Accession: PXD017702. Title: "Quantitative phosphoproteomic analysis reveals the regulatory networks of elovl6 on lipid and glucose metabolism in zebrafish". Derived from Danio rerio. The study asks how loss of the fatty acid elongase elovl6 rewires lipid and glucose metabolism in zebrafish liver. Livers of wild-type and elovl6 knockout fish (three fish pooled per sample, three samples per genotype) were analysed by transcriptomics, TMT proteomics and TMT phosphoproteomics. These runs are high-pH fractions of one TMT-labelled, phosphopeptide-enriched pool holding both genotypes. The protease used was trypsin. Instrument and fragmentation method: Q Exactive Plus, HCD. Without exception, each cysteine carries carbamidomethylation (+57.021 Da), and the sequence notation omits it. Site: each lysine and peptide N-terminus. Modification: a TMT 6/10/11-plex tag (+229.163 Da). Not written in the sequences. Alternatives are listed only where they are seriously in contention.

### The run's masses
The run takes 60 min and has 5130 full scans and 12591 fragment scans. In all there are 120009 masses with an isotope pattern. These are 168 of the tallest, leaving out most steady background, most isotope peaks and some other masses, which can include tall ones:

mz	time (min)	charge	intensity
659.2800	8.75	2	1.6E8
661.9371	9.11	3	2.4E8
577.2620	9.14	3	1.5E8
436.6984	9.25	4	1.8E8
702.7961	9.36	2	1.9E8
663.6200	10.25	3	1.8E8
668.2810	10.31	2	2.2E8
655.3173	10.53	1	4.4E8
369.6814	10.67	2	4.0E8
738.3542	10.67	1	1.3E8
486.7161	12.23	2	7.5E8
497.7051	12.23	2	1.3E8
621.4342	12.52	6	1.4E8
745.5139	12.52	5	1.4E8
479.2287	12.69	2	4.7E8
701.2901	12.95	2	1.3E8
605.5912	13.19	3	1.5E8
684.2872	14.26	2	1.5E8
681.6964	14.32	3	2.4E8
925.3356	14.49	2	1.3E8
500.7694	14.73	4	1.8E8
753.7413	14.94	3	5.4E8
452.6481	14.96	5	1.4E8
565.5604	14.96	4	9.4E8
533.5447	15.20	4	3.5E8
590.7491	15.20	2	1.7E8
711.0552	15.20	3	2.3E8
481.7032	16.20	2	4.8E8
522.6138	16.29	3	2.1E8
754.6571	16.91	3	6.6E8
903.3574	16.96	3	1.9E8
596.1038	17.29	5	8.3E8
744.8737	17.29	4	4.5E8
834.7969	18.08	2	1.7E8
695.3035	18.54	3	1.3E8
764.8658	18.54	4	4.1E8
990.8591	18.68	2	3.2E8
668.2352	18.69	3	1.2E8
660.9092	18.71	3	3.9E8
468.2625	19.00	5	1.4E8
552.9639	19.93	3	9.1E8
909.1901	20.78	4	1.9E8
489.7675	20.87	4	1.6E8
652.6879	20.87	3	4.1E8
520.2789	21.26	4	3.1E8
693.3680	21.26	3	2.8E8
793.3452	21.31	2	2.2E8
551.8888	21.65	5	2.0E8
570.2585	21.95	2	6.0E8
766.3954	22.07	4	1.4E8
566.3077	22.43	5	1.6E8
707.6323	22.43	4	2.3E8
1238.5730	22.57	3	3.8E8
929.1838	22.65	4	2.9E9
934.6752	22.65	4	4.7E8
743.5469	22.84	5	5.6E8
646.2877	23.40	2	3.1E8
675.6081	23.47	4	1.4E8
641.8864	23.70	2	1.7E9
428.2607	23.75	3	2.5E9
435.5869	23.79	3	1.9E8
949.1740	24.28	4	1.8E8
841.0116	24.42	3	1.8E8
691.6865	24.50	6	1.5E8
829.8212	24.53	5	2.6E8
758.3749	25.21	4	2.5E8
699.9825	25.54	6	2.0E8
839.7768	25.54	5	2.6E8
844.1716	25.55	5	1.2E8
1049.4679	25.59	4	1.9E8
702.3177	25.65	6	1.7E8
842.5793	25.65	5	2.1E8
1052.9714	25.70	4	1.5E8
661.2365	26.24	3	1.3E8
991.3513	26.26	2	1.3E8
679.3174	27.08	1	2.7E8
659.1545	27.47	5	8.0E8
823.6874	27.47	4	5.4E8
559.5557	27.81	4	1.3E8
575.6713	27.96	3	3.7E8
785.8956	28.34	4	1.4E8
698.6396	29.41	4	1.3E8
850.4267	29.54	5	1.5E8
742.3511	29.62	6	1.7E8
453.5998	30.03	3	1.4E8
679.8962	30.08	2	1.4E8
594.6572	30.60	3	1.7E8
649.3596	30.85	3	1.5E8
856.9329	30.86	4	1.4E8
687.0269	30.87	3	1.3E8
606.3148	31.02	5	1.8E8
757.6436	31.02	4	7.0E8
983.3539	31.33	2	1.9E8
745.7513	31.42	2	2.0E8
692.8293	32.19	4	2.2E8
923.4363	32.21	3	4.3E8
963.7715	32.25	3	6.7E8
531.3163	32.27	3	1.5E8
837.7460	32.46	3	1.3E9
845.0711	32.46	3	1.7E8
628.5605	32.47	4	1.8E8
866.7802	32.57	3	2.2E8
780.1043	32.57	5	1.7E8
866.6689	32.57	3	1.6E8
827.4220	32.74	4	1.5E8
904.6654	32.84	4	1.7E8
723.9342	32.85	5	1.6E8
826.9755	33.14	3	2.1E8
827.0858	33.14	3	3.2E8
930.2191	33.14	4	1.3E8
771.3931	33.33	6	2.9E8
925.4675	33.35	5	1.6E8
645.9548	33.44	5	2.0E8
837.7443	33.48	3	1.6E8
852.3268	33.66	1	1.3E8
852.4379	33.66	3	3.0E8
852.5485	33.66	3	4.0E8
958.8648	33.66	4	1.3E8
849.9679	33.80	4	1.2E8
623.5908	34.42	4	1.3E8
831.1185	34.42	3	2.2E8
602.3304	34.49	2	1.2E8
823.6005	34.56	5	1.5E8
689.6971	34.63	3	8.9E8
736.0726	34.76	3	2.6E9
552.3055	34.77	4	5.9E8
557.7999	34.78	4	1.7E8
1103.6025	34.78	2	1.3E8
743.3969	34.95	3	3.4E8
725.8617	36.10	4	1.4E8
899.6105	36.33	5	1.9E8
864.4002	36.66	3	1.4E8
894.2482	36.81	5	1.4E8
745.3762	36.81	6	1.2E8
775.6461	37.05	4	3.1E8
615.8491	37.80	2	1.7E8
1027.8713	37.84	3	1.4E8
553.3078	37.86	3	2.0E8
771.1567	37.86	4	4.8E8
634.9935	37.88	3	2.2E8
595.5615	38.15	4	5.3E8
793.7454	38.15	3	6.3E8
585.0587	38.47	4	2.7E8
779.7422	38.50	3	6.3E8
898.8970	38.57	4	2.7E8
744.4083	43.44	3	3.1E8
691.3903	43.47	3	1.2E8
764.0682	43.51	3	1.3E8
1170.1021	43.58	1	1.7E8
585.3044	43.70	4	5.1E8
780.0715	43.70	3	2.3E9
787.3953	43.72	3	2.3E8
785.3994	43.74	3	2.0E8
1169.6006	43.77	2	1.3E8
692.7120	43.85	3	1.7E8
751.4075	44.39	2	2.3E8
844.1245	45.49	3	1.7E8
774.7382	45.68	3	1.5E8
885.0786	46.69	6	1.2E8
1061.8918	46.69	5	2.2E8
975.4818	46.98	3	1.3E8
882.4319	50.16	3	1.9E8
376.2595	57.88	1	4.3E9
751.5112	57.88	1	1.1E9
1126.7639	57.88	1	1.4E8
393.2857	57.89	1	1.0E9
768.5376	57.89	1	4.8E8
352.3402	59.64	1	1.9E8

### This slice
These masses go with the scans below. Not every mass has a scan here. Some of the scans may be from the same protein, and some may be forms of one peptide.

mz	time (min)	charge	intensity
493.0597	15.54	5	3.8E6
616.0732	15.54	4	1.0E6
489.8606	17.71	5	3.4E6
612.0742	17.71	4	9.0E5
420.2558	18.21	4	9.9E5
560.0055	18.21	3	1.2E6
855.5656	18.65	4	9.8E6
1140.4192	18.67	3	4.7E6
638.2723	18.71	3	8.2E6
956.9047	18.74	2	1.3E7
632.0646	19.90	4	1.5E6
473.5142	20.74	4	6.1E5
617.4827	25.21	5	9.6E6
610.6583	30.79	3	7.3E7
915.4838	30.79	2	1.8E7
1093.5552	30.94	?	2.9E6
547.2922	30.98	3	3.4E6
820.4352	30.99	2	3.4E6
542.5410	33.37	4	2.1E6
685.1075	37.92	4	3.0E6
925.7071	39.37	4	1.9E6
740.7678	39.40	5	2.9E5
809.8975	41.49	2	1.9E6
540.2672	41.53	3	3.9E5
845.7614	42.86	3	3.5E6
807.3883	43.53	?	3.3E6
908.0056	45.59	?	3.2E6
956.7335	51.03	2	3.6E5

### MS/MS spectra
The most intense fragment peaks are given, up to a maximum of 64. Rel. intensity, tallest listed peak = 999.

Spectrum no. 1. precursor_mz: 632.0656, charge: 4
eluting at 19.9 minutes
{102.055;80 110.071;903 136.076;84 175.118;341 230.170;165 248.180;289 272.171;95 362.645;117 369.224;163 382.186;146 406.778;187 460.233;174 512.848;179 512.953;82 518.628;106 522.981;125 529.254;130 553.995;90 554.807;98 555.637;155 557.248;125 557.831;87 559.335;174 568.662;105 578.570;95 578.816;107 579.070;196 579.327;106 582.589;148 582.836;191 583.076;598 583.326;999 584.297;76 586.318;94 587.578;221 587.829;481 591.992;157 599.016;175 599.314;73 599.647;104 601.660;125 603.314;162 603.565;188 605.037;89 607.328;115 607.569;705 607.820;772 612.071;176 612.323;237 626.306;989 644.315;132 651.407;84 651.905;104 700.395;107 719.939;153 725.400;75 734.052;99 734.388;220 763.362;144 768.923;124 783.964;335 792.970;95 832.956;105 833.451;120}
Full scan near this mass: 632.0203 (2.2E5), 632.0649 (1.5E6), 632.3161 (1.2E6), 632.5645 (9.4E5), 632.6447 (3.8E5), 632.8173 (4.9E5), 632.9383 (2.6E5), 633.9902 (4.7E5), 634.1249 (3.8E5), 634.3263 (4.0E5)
Ions assigned:
y_1	175.118
y_4	460.233
y_6++	362.645
b_7++	700.395
b_8++	768.923
b_8+++	512.953
b_9++	832.956
b_9+++	555.637
y_5-H3PO4	529.254
y_6-H3PO4	626.306
y_7-H3PO4	763.362
y_7-H3PO4++	382.186
b_3-H3PO4++	406.778
b_7-H3PO4++	651.407
b_8-H3PO4++	719.939
b_9-H3PO4++	783.964
precursor-H3PO4++++	607.569
imm. H	110.071
imm. Y	136.076
tag ion	230.170
precursor-H3PO4++++ M+1	607.820
b_7-H3PO4++ M+1	651.905
b_9++ M+1	833.451
Peptide call: RKS[Phospho]LYVNHQHPS[Phospho]GPMR [99%]
Source protein: Cyclin Y (ccny, E7F3H3)

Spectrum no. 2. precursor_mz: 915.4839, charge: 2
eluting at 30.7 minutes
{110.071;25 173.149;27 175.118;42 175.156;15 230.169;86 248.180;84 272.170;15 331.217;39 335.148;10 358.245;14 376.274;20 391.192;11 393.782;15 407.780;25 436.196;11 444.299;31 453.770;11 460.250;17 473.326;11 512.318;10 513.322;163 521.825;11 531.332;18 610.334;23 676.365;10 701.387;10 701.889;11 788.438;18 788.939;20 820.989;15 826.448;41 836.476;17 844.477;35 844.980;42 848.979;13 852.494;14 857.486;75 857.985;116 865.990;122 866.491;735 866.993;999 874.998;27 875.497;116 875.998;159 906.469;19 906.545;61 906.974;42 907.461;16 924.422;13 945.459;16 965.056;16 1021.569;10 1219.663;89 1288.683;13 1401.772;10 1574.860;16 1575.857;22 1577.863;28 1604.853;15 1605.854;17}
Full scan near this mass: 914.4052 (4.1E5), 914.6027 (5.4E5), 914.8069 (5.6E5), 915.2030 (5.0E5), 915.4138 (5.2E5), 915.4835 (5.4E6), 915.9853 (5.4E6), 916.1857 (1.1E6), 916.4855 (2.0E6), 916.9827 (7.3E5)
Ions assigned:
y_1	175.118
y_2	335.148
y_3	436.196
y_5	906.545
y_5++	453.770
y_6	1021.569
y_8	1219.663
y_8++	610.334
b_1	331.217
b_2	444.299
b_6	924.422
y_9-H3PO4	1288.683
y_10-H3PO4	1401.772
y_10-H3PO4++	701.387
b_3-H3PO4	513.322
b_6-H3PO4	826.448
precursor-H3PO4++	866.491
precursor-H2O++	906.469
precursor-NH3++	906.974
tag ion	230.169
y_10-H3PO4++ M+1	701.889
precursor-H3PO4++ M+1	866.993
Peptide call: TLS[Phospho]PTDKLTCR [99%]
Source protein: Zinc finger FYVE domain-containing protein 16 isoform X1 (zfyve16, A0AC58GL23)

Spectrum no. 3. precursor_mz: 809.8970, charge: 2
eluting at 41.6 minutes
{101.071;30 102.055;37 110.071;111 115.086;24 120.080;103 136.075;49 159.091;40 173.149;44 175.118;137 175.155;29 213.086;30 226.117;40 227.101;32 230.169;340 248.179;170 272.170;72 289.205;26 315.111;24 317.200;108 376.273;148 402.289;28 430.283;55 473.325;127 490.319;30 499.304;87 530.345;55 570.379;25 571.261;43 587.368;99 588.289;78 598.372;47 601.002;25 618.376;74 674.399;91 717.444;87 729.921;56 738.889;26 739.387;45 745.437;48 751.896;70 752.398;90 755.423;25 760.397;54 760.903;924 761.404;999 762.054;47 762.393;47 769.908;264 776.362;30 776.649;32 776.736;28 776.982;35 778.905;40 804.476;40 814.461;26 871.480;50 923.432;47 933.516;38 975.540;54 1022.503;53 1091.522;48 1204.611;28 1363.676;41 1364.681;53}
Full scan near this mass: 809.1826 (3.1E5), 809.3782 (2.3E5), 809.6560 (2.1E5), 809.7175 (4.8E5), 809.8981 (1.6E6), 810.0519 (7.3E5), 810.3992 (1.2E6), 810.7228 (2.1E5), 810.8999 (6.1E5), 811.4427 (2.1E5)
Ions assigned:
y_1	175.118
y_5	588.289
y_7	776.362
y_8	923.432
y_9	1022.503
b_1	317.200
b_2	430.283
y_5-NH3	571.261
y_10-H3PO4	1091.522
y_11-H3PO4	1204.611
b_3-H3PO4	499.304
b_4-H3PO4	598.372
b_5-H3PO4	745.437
b_7-H3PO4	933.516
a_1	289.205
a_2	402.289
precursor-H3PO4++	760.903
int PGC	315.111
imm. F	120.080
tag ion	230.169
precursor-H3PO4++ M+1	761.404
Peptide call: SLS[Phospho]VFSTPGCVR [99%]
Source protein: Rho family-interacting cell polarization regulator 1 isoform X1 (ripor1, A0A8M9PM75)

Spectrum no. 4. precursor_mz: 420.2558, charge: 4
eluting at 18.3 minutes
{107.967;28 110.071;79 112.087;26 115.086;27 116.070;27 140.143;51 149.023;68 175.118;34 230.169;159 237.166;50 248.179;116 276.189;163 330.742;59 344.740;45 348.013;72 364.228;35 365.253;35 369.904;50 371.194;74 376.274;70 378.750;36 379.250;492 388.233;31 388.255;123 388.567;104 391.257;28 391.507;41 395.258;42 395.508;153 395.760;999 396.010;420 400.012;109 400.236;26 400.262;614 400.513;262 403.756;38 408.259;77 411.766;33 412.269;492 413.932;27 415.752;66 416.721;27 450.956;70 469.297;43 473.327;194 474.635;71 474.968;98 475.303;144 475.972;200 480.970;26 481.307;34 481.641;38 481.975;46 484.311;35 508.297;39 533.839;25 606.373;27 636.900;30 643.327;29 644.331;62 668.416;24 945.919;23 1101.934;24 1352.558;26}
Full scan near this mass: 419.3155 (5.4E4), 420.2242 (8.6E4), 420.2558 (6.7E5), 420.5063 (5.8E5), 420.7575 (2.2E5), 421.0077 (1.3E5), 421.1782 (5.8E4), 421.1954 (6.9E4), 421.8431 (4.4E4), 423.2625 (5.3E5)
Ions assigned:
y_1	376.274
y_2	473.327
y_2++	237.166
y_5++	412.269
b_2++	344.740
y_5-NH3++	403.756
b_3-H3PO4++	379.250
precursor-H3PO4++++	395.760
precursor-H2O++++	415.752
imm. R-NH3	112.087
tag ion	230.169
precursor-H3PO4++++ M+1	396.010
Peptide call: TKS[Phospho]PPRPK [95%]
Source protein: Serine/arginine repetitive matrix protein 2 isoform X1 (srrm2, A0A8M9PZ27)

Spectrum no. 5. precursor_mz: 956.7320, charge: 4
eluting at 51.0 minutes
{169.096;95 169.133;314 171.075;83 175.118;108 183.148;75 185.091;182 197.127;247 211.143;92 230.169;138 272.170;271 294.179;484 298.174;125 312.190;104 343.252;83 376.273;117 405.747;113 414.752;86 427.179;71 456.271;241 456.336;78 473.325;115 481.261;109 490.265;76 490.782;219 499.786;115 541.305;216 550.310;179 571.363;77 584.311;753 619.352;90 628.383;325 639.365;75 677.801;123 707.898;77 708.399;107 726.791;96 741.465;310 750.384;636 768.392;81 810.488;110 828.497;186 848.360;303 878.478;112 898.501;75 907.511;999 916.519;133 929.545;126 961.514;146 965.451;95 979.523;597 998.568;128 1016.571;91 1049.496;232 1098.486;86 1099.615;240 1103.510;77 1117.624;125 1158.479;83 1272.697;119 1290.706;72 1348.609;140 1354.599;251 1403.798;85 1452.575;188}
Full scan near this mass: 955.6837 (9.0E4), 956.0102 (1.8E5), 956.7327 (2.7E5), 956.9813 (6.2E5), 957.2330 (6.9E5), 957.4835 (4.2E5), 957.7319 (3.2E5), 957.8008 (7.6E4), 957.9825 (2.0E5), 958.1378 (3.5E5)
Ions assigned:
y_1	175.118
y_5	584.311
y_7	848.360
y_19++	1098.486
b_1	343.252
b_2	456.336
b_4	628.383
b_5	741.465
b_6	828.497
b_7	929.545
b_8	1016.571
b_9	1117.624
y_7-H3PO4	750.384
y_10-H3PO4	1103.510
y_17-H3PO4++	965.451
y_19-H3PO4++	1049.496
b_6-H2O	810.488
b_8-H2O	998.568
b_9-H2O	1099.615
int PVP	294.179
int TPV	298.174
int PVDD	427.179
tag ion	230.169
Peptide call: IIGDISTSTITTPVPAPVDDTWIHTDPS[Phospho]PPSQR [90%]
Source protein: dynamin GTPase (dnm2b, Q6P122)

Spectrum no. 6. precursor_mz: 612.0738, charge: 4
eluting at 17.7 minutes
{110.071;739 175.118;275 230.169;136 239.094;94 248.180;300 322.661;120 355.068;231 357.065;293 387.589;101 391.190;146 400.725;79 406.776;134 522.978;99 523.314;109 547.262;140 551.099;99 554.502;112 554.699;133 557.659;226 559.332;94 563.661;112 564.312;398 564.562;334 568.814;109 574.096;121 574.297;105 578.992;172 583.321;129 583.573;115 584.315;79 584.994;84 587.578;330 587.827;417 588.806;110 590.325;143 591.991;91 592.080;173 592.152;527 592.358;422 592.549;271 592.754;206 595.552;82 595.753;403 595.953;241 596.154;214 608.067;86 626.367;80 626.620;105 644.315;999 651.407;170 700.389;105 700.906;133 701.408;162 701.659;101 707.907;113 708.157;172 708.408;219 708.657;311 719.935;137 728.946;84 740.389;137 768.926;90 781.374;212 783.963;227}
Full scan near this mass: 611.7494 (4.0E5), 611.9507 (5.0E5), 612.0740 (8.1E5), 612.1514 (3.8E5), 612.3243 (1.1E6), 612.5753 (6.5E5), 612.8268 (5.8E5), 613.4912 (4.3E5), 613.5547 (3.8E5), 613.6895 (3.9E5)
Relative to scan 1, this peptide measures about 79.97 Da lighter. The peaks in common include that scan's b_7++, b_8++ and y_1. Moved by the same mass, divided by the ion's charge: scan 1's y_6++ to 322.661.
Ions assigned:
y_1	175.118
y_5	547.262
y_6	644.315
y_6++	322.661
y_7	781.374
y_7++	391.190
b_7++	700.389
b_8++	768.926
b_3-H3PO4++	406.776
b_7-H3PO4++	651.407
b_8-H3PO4++	719.935
b_9-H3PO4++	783.963
precursor-H3PO4++++	587.578
imm. H	110.071
tag ion	230.169
precursor-H3PO4++++ M+1	587.827
Peptide call: RKS[Phospho]LYVNHQHPSGPMR [90%]
Source protein: Cyclin Y (ccny, E7F3H3)

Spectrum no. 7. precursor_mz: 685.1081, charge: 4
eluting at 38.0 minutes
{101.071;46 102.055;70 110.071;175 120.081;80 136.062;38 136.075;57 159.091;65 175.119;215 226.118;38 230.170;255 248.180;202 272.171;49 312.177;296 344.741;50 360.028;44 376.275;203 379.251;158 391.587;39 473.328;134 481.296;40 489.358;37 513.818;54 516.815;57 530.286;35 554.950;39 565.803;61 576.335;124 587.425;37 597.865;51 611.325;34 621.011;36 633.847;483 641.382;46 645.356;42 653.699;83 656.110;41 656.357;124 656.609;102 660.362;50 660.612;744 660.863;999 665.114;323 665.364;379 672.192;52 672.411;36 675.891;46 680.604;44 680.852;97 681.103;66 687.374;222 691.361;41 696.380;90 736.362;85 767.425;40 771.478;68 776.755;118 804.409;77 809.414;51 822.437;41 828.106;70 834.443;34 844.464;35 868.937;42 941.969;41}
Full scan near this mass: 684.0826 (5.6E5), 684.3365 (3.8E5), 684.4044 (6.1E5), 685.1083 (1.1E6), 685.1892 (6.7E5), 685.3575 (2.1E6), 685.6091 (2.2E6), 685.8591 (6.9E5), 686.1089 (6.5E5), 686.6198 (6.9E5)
Ions assigned:
y_1	175.119
y_2	312.177
y_5	611.325
y_10++	576.335
y_11++	633.847
y_12++	691.361
y_14++	804.409
y_17++	941.969
b_2++	344.741
b_5++	530.286
b_6++	565.803
b_9++	736.362
b_18+++	809.414
b_3-H3PO4++	379.251
b_5-H3PO4++	481.296
b_6-H3PO4++	516.815
b_9-H3PO4++	687.374
precursor-H3PO4++++	660.612
precursor-H2O++++	680.604
precursor-NH3++++	680.852
int GAP	226.118
imm. E	102.055
imm. H	110.071
imm. F	120.081
tag ion	230.170
precursor-H3PO4++++ M+1	660.863
precursor-NH3++++ M+1	681.103
Peptide call: TKS[Phospho]FGAPEDDRISALIGEHR [95%] or T[Phospho]KSFGAPEDDRISALIGEHR [5%]
Same sequence; the site is what is uncertain.
Source protein: SH3 and multiple ankyrin repeat domains protein 3 isoform X1 (shank3b, A0AC58J9H9)

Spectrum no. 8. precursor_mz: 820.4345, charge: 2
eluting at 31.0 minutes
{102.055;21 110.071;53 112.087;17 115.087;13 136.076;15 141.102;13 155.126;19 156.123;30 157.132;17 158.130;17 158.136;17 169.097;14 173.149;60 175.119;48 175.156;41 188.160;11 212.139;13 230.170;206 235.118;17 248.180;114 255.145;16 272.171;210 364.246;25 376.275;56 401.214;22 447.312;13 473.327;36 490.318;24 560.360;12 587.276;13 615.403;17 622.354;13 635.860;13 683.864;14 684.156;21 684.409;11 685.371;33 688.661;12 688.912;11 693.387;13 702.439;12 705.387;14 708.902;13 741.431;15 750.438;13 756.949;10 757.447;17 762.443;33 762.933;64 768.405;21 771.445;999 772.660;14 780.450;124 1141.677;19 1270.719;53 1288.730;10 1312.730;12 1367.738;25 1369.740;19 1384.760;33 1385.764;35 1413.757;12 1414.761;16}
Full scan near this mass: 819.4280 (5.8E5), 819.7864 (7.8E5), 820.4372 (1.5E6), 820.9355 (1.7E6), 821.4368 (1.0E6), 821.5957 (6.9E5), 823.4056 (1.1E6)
Ions assigned:
y_1	175.119
y_2	272.171
y_3	401.214
y_5	587.276
y_8++	622.354
y_2-NH3	255.145
b_6-H3PO4	1141.677
b_7-H3PO4	1270.719
b_7-H3PO4++	635.860
precursor-H3PO4++	771.445
imm. E	102.055
imm. R-NH3	112.087
tag ion	230.170
Peptide call: S[Phospho]KLWGEEPR [99%]
Source protein: SH3 and multiple ankyrin repeat domains protein 3 isoform X1 (shank3b, A0AC58J9H9)

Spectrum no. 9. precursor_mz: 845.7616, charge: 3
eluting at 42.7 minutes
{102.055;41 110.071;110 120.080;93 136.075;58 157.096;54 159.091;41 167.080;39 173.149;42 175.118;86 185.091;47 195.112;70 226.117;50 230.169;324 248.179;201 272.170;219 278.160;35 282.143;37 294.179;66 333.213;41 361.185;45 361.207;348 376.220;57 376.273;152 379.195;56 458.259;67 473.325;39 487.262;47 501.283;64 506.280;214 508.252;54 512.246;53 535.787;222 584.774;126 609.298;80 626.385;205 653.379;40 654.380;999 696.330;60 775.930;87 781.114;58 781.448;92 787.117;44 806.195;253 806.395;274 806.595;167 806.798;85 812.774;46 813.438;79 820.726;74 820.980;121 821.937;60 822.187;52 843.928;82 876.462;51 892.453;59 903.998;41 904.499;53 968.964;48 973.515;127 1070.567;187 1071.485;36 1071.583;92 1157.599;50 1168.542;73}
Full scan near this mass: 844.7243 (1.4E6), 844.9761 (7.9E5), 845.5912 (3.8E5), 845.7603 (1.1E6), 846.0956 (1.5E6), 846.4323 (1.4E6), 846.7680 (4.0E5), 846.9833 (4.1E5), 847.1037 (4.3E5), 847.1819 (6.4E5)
Ions assigned:
y_1	175.118
y_2	272.170
y_4	506.280
y_9	1071.485
y_10	1168.542
y_10++	584.774
b_1	361.207
b_2	458.259
b_4	654.380
y_8-H3PO4	876.462
y_9-H3PO4	973.515
y_9-H3PO4++	487.262
y_10-H3PO4	1070.567
y_10-H3PO4++	535.787
y_11-H3PO4	1157.599
y_16-H3PO4++	843.928
y_17-H3PO4++	892.453
a_1	333.213
a_4	626.385
int PS-CO	157.096
int PS-H2O	167.080
int PS	185.091
int PP	195.112
int PPS	282.143
int PPV	294.179
int PPPS	379.195
imm. H	110.071
imm. F	120.080
tag ion	230.169
Peptide call: MPPVPPPSFTSPPSTIS[Phospho]PHPR [80%] or MPPVPPPSFTSPPS[Phospho]TISPHPR [10%] or MPPVPPPSFTSPPST[Phospho]ISPHPR [5%]
Same sequence; the site is what is uncertain.
Source protein: Interferon regulatory factor 2-binding protein 2-A (irf2bp2a, Q6NZT6)

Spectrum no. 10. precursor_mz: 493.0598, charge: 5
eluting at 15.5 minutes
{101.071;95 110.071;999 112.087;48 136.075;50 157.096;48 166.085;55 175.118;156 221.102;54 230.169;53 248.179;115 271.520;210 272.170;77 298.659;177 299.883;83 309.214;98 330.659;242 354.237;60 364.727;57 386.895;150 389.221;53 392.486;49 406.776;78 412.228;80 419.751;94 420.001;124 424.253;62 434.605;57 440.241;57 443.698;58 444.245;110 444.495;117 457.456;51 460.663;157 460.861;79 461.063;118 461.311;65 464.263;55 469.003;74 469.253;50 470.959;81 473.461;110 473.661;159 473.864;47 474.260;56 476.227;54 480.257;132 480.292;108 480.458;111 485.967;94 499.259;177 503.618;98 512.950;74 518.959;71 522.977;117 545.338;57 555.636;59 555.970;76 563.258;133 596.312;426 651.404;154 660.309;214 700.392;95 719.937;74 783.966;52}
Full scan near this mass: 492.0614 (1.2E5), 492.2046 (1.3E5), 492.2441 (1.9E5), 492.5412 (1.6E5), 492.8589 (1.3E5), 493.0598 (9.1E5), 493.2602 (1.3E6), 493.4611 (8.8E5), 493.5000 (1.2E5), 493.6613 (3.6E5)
Against scan 6, the neutral mass is about 16.00 Da heavier. The peaks in common include that scan's b_7++ and y_1. Moved by the same mass, divided by the ion's charge: that scan's y_5 to 563.258, y_6 to 660.309, y_6++ to 330.659.
Ions assigned:
y_1	175.118
y_4	476.227
y_5	563.258
y_6	660.309
y_6++	330.659
b_7++	700.392
b_8+++	512.950
b_9+++	555.636
y_4-CH4SO	412.228
y_5-CH4SO	499.259
y_6-CH4SO	596.312
y_6-CH4SO++	298.659
b_3-H3PO4++	406.776
b_7-H3PO4++	651.404
b_8-H3PO4++	719.937
b_9-H3PO4++	783.966
precursor-H3PO4^5	473.461
precursor-CH4SO^5	480.257
imm. Q	101.071
imm. H	110.071
imm. R-NH3	112.087
imm. Y	136.075
tag ion	230.169
precursor-H3PO4^5 M+1	473.661
precursor-H3PO4^5 M+2	473.864
precursor-CH4SO^5 M+1	480.458
b_9+++ M+1	555.970
Peptide call: RKS[Phospho]LYVNHQHPSGPM[Oxidation]R [99%]
Source protein: Cyclin Y (ccny, E7F3H3)

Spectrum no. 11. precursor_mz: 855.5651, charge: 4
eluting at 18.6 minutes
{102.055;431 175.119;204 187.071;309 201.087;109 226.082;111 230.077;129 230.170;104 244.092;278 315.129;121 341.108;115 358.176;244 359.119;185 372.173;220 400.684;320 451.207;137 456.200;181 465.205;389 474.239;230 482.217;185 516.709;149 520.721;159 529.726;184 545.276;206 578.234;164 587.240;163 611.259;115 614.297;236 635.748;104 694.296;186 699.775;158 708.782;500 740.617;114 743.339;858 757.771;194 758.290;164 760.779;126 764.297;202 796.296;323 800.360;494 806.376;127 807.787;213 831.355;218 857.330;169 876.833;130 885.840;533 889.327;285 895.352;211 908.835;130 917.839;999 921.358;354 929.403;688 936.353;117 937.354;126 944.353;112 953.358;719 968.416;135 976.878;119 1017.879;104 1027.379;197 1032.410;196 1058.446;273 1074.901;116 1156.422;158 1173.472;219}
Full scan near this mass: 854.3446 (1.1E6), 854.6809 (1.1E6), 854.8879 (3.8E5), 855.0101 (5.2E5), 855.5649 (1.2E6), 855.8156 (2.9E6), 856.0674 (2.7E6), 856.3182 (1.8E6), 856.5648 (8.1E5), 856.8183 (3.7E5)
Ions assigned:
y_1	175.119
y_3	482.217
y_4	611.259
y_5	758.290
y_6	895.352
y_7	1032.410
y_7++	516.709
y_11++	760.779
y_12++	796.296
y_14++	889.327
y_15++	917.839
y_16++	953.358
y_17++	1017.879
y_18++	1074.901
b_2	474.239
b_3	545.276
b_7	1027.379
b_8	1156.422
y_5-CH4SO	694.296
y_6-CH4SO	831.355
y_7-CH4SO	968.416
y_12-CH4SO++	764.297
y_14-CH4SO++	857.330
y_15-CH4SO++	885.840
y_15-H2O++	908.835
y_16-CH4SO++	921.358
y_16-H2O++	944.353
b_4-H3PO4	614.297
b_5-H3PO4	743.339
b_6-H3PO4	800.360
b_7-H3PO4	929.403
b_8-H3PO4	1058.446
b_9-H3PO4	1173.472
int DA	187.071
int EA	201.087
int NE-H2O	226.082
int DN	230.077
int NE	244.092
int NEA	315.129
int EDN-H2O	341.108
int EDN	359.119
imm. E	102.055
tag ion	230.170
Peptide call: EDAS[Phospho]EGEEDNEAGGEAEEDDHHM[Oxidation]EFCR [99%]
Source protein: Chromodomain-helicase-DNA-binding protein 4a isoform X1 (chd4a, A0A8M9PRM2)

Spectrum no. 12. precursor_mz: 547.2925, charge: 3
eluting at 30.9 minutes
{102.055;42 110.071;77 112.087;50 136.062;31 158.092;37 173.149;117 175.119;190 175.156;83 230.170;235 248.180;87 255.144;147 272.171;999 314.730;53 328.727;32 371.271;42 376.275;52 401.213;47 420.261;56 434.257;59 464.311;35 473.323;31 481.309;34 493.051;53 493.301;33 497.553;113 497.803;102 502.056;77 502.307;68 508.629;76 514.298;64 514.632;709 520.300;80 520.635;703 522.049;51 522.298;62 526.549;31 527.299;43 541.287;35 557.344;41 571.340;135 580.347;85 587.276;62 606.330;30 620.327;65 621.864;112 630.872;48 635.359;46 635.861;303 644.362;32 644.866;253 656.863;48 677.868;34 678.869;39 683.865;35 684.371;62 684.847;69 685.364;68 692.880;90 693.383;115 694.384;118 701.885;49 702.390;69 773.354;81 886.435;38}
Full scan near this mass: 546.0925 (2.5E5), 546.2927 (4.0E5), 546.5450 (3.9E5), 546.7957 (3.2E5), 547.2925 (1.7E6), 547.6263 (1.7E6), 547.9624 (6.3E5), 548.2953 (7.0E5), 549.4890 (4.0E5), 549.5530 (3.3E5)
The same neutral mass as scan 8, in a different charge state and at about the same time. Recurring here: that scan's y_1, y_2, y_3 and y_5.
Ions assigned:
y_1	175.119
y_2	272.171
y_3	401.213
y_5	587.276
y_6	773.354
y_7	886.435
b_3++	434.257
b_4++	527.299
b_6++	620.327
b_7++	684.847
y_1-NH3	158.092
y_2-NH3	255.144
b_2-H3PO4++	328.727
b_6-H3PO4++	571.340
b_7-H3PO4++	635.861
precursor-H3PO4+++	514.632
precursor-H2O+++	541.287
imm. E	102.055
imm. R-NH3	112.087
tag ion	230.170
Peptide call: S[Phospho]KLWGEEPR [99%]
Source protein: SH3 and multiple ankyrin repeat domains protein 3 isoform X1 (shank3b, A0AC58J9H9)

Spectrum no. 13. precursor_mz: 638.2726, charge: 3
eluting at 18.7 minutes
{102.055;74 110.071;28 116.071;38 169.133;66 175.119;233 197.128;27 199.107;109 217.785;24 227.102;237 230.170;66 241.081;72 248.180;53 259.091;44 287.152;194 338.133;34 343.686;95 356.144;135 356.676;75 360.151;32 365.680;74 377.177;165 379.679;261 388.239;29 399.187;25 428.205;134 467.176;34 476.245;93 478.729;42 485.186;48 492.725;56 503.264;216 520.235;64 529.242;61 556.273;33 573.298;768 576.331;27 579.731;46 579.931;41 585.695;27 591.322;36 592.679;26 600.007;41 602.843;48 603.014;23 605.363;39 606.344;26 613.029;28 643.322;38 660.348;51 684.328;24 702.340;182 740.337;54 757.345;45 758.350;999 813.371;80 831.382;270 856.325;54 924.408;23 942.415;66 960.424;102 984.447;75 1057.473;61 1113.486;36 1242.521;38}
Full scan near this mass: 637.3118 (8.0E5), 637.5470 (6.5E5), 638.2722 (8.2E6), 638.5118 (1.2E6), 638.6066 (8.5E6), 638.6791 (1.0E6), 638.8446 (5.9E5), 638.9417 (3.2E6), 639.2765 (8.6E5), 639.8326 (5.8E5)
Ions assigned:
y_1	175.119
y_3	377.177
y_4	476.245
y_5	573.298
y_5++	287.152
y_6	702.340
y_7	831.382
y_8	960.424
y_9	1057.473
y_9++	529.242
b_2	388.239
b_3	503.264
b_6	856.325
y_3-NH3	360.151
y_5-NH3	556.273
y_6-H2O	684.328
y_7-H2O	813.371
y_8-H2O	942.415
y_9-H2O++	520.235
b_5-H3PO4	643.322
b_6-H3PO4	758.350
b_8-H3PO4	984.447
b_9-H3PO4	1113.486
b_10-H3PO4	1242.521
int PV-CO	169.133
int PV	197.128
int PE-CO	199.107
int PE	227.102
int EE-H2O	241.081
int EE	259.091
int PEE-H2O	338.133
int PEE	356.144
int PVSD	399.187
int PEEE	485.186
imm. E	102.055
tag ion	230.170
Peptide call: TGDAS[Phospho]DPEEEPVSDR [99%]
Source protein: Serine/threonine-protein phosphatase 6 regulatory subunit 3 isoform X1 (ppp6r3, A0AC58IUF1)

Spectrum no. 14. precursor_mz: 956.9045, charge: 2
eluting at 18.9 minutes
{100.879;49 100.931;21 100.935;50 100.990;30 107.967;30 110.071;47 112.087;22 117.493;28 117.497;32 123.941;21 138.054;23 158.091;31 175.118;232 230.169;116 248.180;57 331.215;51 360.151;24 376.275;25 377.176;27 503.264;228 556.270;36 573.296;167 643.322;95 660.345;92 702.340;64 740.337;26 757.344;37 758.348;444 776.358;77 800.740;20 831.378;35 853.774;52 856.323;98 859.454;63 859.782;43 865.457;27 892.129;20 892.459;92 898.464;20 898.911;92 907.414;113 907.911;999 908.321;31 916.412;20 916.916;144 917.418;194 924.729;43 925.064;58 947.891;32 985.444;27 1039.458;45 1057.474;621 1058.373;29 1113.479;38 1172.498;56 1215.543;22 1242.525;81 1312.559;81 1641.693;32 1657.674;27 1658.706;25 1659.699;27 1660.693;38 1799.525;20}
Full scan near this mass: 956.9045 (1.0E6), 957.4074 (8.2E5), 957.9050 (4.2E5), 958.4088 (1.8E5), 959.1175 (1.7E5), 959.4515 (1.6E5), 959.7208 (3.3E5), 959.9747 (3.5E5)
The same neutral mass as scan 13, in a different charge state and at about the same time. Recurring here: scan 13's b_3, b_6, y_1, y_3, y_5, y_6, y_7 and y_9.
Ions assigned:
y_1	175.118
y_3	377.176
y_5	573.296
y_6	702.340
y_7	831.378
y_9	1057.474
y_10	1172.498
b_1	331.215
b_3	503.264
b_6	856.323
y_1-NH3	158.091
y_3-NH3	360.151
y_5-NH3	556.270
y_9-H2O	1039.458
y_12-H3PO4	1312.559
b_5-H3PO4	643.322
b_6-H3PO4	758.348
b_9-H3PO4	1113.479
b_10-H3PO4	1242.525
precursor-H3PO4++	907.911
precursor-H2O++	947.891
imm. R-NH3	112.087
tag ion	230.169
Peptide call: TGDAS[Phospho]DPEEEPVSDR [99%]
Source protein: Serine/threonine-protein phosphatase 6 regulatory subunit 3 isoform X1 (ppp6r3, A0AC58IUF1)

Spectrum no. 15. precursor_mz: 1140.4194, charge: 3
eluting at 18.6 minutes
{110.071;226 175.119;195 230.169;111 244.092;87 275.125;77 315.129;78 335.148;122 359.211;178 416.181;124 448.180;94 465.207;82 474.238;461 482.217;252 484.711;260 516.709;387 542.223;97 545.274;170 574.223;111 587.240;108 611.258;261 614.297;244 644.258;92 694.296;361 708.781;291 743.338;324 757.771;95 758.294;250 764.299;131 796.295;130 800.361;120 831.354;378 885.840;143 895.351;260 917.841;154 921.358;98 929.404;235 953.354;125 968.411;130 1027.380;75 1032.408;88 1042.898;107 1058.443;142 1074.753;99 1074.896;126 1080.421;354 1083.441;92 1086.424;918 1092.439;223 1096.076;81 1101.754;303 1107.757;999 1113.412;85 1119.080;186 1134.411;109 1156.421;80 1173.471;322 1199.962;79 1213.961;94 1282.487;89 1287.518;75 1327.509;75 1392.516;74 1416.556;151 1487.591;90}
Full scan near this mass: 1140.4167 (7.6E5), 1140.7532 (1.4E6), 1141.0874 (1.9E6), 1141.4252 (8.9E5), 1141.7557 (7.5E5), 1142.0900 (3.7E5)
The same neutral mass as scan 11, at another charge and at about the same time. Shared peaks include that scan's y_5, y_6, y_7, y_7++, y_12++, y_15++, y_16++ and y_18++.
Ions assigned:
y_1	175.119
y_2	335.148
y_3	482.217
y_4	611.258
y_5	758.294
y_6	895.351
y_6++	448.180
y_7	1032.408
y_7++	516.709
y_8++	574.223
y_12++	796.295
y_15++	917.841
y_16++	953.354
y_18++	1074.896
b_1	359.211
b_2	474.238
b_3	545.274
b_7	1027.380
b_8	1156.421
y_5-CH4SO	694.296
y_6-CH4SO	831.354
y_6-CH4SO++	416.181
y_7-CH4SO	968.411
y_7-CH4SO++	484.711
y_8-CH4SO	1083.441
y_8-CH4SO++	542.223
y_10-CH4SO	1327.509
y_12-CH4SO++	764.299
y_15-CH4SO++	885.840
y_16-CH4SO++	921.358
y_18-CH4SO++	1042.898
b_4-H3PO4	614.297
b_5-H3PO4	743.338
b_6-H3PO4	800.361
b_7-H3PO4	929.404
b_8-H3PO4	1058.443
b_9-H3PO4	1173.471
b_10-H3PO4	1287.518
b_11-H3PO4	1416.556
b_12-H3PO4	1487.591
b_21-H3PO4++	1213.961
b_22-H3PO4++	1282.487
precursor-H3PO4+++	1107.757
precursor-CH4SO+++	1119.080
precursor-H2O+++	1134.411
int NE	244.092
int HH	275.125
int NEA	315.129
imm. H	110.071
tag ion	230.169
Peptide call: EDAS[Phospho]EGEEDNEAGGEAEEDDHHM[Oxidation]EFCR [99%]
Source protein: Chromodomain-helicase-DNA-binding protein 4a isoform X1 (chd4a, A0A8M9PRM2)

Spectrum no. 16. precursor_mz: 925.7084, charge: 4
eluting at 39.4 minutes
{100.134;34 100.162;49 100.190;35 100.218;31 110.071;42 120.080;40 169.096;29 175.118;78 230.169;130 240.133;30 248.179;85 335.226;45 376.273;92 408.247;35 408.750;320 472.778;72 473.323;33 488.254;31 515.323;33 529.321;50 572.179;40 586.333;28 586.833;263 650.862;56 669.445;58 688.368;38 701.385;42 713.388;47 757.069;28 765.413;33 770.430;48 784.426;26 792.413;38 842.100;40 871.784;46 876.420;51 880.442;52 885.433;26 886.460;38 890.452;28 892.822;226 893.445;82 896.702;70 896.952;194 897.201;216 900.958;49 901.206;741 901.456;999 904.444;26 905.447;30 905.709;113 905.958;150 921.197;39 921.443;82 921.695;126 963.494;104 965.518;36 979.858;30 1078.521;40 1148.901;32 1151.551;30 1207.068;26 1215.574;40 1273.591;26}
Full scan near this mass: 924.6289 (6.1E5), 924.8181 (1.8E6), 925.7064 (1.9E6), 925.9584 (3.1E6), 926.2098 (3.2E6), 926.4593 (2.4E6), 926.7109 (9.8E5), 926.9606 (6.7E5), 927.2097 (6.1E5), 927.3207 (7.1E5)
Ions assigned:
y_1	175.118
y_4	488.254
y_6	688.368
y_8	963.494
y_9	1078.521
b_3++	408.750
b_4++	472.778
b_5++	529.321
b_6++	586.833
b_7++	650.862
b_8++	701.385
b_9++	765.413
b_11++	886.460
b_15+++	757.069
y_19-H3PO4++	1151.551
y_20-H3PO4++	1215.574
precursor-H3PO4++++	901.206
precursor-H2O++++	921.197
precursor-NH3++++	921.443
imm. F	120.080
tag ion	230.169
precursor-H3PO4++++ M+1	901.456
precursor-NH3++++ M+1	921.695
Peptide call: NKDQIDQTQNQLNNRWS[Phospho]DFQSLANQR [98%]
Source protein: Spectrin beta chain (sptbn2, A0AB32TRJ9)

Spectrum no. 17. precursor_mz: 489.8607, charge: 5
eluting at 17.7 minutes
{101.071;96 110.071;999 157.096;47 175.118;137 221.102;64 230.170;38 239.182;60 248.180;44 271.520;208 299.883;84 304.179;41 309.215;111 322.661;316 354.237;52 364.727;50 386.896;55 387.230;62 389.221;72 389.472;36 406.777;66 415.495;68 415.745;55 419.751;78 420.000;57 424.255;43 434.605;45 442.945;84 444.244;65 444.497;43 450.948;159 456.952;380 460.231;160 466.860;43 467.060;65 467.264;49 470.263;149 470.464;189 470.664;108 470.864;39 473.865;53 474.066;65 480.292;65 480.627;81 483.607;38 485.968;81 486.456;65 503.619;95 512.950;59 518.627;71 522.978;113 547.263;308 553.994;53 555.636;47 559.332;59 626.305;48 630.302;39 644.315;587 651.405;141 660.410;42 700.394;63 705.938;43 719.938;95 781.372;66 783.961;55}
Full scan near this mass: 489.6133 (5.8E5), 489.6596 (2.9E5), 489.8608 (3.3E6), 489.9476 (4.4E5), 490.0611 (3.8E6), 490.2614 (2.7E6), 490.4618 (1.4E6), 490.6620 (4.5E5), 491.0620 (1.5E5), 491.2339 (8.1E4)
Same neutral mass as scan 6, at another charge and at about the same time. The peaks in common include scan 6's b_7++, y_1, y_5, y_6, y_6++ and y_7.
Ions assigned:
y_1	175.118
y_4	460.231
y_5	547.263
y_6	644.315
y_6++	322.661
y_7	781.372
y_11++	630.302
b_3+++	304.179
b_7++	700.394
b_7+++	467.264
b_8+++	512.950
b_9+++	555.636
y_6-H2O	626.305
b_3-H3PO4++	406.777
b_7-H3PO4++	651.405
b_8-H3PO4++	719.938
b_9-H3PO4++	783.961
precursor-H3PO4^5	470.263
precursor-NH3^5	486.456
imm. Q	101.071
imm. H	110.071
tag ion	230.170
precursor-H3PO4^5 M+1	470.464
precursor-H3PO4^5 M+2	470.664
precursor-H3PO4^5 M+3	470.864
Peptide call: RKS[Phospho]LYVNHQHPSGPMR [99%]
Source protein: Cyclin Y (ccny, E7F3H3)

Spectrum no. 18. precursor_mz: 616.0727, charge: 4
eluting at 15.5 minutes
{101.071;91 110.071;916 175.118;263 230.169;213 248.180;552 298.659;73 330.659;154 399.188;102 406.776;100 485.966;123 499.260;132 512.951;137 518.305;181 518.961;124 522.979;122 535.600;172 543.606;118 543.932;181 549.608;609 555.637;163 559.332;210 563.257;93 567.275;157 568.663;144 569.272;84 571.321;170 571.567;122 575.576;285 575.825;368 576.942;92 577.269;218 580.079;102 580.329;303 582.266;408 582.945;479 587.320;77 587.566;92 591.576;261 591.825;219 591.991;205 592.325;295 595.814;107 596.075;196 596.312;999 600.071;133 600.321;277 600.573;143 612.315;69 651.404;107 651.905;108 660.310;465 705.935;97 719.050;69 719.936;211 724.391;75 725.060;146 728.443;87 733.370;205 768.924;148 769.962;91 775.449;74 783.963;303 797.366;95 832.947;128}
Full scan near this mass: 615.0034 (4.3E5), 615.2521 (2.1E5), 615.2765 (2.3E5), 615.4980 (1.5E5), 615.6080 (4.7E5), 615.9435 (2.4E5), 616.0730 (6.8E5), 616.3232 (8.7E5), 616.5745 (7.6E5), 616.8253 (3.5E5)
Same neutral mass as scan 10, in a different charge state and at about the same time. Recurring here: scan 10's b_8+++, b_9+++, y_1, y_5, y_6 and y_6++.
Ions assigned:
y_1	175.118
y_5	563.257
y_6	660.310
y_6++	330.659
y_7	797.366
y_7++	399.188
b_8++	768.924
b_8+++	512.951
b_9++	832.947
b_9+++	555.637
y_5-CH4SO	499.260
y_6-CH4SO	596.312
y_6-CH4SO++	298.659
y_7-CH4SO	733.370
b_3-H3PO4++	406.776
b_7-H3PO4++	651.404
b_8-H3PO4++	719.936
b_9-H3PO4++	783.963
precursor-H3PO4++++	591.576
precursor-CH4SO++++	600.071
imm. Q	101.071
imm. H	110.071
tag ion	230.169
precursor-H3PO4++++ M+1	591.825
precursor-CH4SO++++ M+1	600.321
precursor-CH4SO++++ M+2	600.573
b_7-H3PO4++ M+1	651.905
Peptide call: RKS[Phospho]LYVNHQHPSGPM[Oxidation]R [90%]
Source protein: Cyclin Y (ccny, E7F3H3)

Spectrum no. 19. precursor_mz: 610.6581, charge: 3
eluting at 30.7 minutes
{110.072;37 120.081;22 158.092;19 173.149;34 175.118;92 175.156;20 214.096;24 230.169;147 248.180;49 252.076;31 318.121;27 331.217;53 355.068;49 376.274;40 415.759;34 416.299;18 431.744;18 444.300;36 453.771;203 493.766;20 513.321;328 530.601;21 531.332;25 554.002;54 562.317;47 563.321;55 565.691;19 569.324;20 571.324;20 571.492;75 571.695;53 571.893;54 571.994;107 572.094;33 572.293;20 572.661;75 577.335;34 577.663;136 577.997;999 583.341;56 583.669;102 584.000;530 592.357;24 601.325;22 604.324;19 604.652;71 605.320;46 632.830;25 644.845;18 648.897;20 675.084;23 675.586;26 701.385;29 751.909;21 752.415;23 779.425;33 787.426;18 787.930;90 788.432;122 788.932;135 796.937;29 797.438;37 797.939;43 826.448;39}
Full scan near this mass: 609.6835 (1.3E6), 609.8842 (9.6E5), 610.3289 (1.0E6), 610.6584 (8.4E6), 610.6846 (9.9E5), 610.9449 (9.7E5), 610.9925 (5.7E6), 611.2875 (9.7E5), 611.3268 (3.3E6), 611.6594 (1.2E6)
The same neutral mass as scan 2, at another charge and at about the same time. A modification may sit on another residue here, which would move the fragments between the two sites. The peaks in common include scan 2's b_1, b_2, y_1 and y_5++.
Ions assigned:
y_1	175.118
y_5++	453.771
b_1	331.217
b_2	444.300
b_3	531.332
y_1-NH3	158.092
y_2-NH3	318.121
y_8-H3PO4++	601.325
y_9-H3PO4++	644.845
y_10-H3PO4++	701.385
b_3-H2O	513.321
b_6-H3PO4	826.448
b_7-H3PO4++	592.357
b_7-NH3++	632.830
b_8-H3PO4++	648.897
precursor-H3PO4+++	577.997
precursor-H2O+++	604.652
tag ion	230.169
Peptide call: TLSPT[Phospho]DKLTCR [65%] or TLS[Phospho]PTDKLTCR [30%]
Same sequence; the site is what is uncertain.
Source protein: Zinc finger FYVE domain-containing protein 16 isoform X1 (zfyve16, A0AC58GL23)

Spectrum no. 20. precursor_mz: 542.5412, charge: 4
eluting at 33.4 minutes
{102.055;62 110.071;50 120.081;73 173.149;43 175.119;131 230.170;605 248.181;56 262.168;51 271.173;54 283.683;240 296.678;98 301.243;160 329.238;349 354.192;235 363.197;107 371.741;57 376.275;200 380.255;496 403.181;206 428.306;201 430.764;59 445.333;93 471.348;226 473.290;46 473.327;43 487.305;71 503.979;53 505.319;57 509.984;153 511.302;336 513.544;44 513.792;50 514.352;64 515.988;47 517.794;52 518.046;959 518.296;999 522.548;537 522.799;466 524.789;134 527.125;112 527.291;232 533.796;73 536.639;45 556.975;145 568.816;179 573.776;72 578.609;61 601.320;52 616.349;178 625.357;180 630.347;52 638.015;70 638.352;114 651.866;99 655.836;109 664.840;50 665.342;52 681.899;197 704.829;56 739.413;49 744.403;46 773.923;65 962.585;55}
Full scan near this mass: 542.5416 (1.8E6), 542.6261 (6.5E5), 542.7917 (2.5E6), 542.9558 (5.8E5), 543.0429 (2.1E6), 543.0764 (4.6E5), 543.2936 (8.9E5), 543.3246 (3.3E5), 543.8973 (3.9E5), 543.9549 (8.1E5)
Ions assigned:
y_1	175.119
y_4++	380.255
y_6++	511.302
y_7++	568.816
y_8++	625.357
y_9++	681.899
y_10++	739.413
b_2++	262.168
b_4++	403.181
b_7++	573.776
b_9++	704.829
y_4-NH3++	371.741
y_8-H2O++	616.349
y_11-H3PO4++	773.923
b_2-H2O	505.319
b_3-H3PO4++	296.678
b_4-H3PO4++	354.192
b_7-H3PO4++	524.789
b_9-H3PO4++	655.836
precursor-H3PO4++++	518.046
imm. H	110.071
imm. F	120.081
tag ion	230.170
precursor-H3PO4++++ M+1	518.296
Peptide call: HRS[Phospho]DLIDFDNLKR [99%]
Source protein: Spectrin beta chain (sptbn2, A0AB32TRJ9)

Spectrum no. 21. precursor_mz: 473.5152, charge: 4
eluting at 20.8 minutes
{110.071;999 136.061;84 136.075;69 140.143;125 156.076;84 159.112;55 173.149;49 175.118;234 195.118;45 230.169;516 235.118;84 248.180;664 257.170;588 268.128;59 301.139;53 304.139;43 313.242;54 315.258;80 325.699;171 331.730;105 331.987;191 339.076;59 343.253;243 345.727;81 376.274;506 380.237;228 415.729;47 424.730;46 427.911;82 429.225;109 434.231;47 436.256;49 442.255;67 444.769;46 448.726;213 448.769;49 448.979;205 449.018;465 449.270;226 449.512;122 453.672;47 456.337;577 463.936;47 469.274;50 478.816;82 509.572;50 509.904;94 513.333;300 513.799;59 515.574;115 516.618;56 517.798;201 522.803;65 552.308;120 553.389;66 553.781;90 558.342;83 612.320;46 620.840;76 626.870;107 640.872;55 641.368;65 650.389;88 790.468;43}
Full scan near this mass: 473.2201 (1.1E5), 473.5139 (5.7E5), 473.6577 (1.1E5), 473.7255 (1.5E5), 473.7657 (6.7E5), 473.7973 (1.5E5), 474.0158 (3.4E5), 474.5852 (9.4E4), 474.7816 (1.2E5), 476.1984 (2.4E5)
Ions assigned:
y_1	376.274
y_2	513.333
y_2++	257.170
y_3	650.389
y_3++	325.699
y_6++	469.274
y_7++	517.798
b_1	343.253
b_2	456.337
b_3	553.389
b_4++	345.727
b_5++	429.225
y_8-H3PO4++	552.308
y_9-H3PO4++	620.840
b_5-H3PO4++	380.237
b_8-H3PO4++	522.803
b_9-H2O++	612.320
b_10-H3PO4++	640.872
a_1	315.258
precursor-H3PO4++++	449.018
int PH	235.118
imm. H	110.071
tag ion	230.169
precursor-H3PO4++++ M+1	449.270
b_10-H3PO4++ M+1	641.368
Peptide call: IIPHS[Phospho]PSTVHHK [99%]
Source protein: SH2 domain-containing protein 3C isoform X2 (sh2d3ca, A0A8M2B1Q0)

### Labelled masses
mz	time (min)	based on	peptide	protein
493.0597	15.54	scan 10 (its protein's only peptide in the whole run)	RKS[Phospho]LYVNHQHPSGPM[Oxidation]R	ccny (rests on one peptide)
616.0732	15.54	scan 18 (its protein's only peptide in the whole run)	RKS[Phospho]LYVNHQHPSGPM[Oxidation]R	ccny (rests on one peptide)
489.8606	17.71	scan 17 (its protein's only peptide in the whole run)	RKS[Phospho]LYVNHQHPSGPMR	ccny (rests on one peptide)
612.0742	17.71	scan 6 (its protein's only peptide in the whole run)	RKS[Phospho]LYVNHQHPSGPMR	ccny (rests on one peptide)
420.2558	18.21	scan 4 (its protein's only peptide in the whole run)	TKS[Phospho]PPRPK	srrm2 (rests on one peptide)
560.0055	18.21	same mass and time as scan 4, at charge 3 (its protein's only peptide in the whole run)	TKS[Phospho]PPRPK	srrm2 (rests on one peptide)
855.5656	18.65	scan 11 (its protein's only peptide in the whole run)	EDAS[Phospho]EGEEDNEAGGEAEEDDHHM[Oxidation]EFCR	chd4a (rests on one peptide)
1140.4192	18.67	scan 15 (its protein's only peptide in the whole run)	EDAS[Phospho]EGEEDNEAGGEAEEDDHHM[Oxidation]EFCR	chd4a (rests on one peptide)
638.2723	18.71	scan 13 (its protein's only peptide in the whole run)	TGDAS[Phospho]DPEEEPVSDR	ppp6r3 (rests on one peptide)
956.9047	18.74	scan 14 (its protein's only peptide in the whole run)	TGDAS[Phospho]DPEEEPVSDR	ppp6r3 (rests on one peptide)
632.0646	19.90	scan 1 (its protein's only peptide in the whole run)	RKS[Phospho]LYVNHQHPS[Phospho]GPMR	ccny (rests on one peptide)
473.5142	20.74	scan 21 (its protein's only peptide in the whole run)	IIPHS[Phospho]PSTVHHK	sh2d3ca (rests on one peptide)
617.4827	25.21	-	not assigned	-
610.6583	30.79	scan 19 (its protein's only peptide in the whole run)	TLSPT[Phospho]DKLTCR (site uncertain)	zfyve16 (rests on one peptide)
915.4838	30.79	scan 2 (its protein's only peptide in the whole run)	TLS[Phospho]PTDKLTCR	zfyve16 (rests on one peptide)
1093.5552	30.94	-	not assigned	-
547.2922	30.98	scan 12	S[Phospho]KLWGEEPR	shank3b
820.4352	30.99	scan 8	S[Phospho]KLWGEEPR	shank3b
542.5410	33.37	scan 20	HRS[Phospho]DLIDFDNLKR	sptbn2
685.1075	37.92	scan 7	TKS[Phospho]FGAPEDDRISALIGEHR (site uncertain)	shank3b
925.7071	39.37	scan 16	NKDQIDQTQNQLNNRWS[Phospho]DFQSLANQR	sptbn2
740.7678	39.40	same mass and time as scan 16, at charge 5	NKDQIDQTQNQLNNRWS[Phospho]DFQSLANQR	sptbn2
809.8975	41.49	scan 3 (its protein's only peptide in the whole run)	SLS[Phospho]VFSTPGCVR	ripor1 (rests on one peptide)
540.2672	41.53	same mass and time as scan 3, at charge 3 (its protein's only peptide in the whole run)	SLS[Phospho]VFSTPGCVR	ripor1 (rests on one peptide)
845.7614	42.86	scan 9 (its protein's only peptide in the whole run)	MPPVPPPSFTSPPSTIS[Phospho]PHPR (site uncertain)	irf2bp2a (rests on one peptide)
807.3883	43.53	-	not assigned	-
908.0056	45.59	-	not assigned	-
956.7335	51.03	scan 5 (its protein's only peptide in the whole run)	IIGDISTSTITTPVPAPVDDTWIHTDPS[Phospho]PPSQR	dnm2b (rests on one peptide)

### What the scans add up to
- Scans 7, 8 and 12: 2 peptides of SH3 and multiple ankyrin repeat domains protein 3 isoform X1 (shank3b, A0AC58J9H9). These scans cover residues 816-835 and 1389-1397 of its 1643 residues.
- Scans 16 and 20: 2 peptides of Spectrin beta chain (sptbn2, A0AB32TRJ9). These scans cover residues 218-230 and 925-950 of its 2398 residues.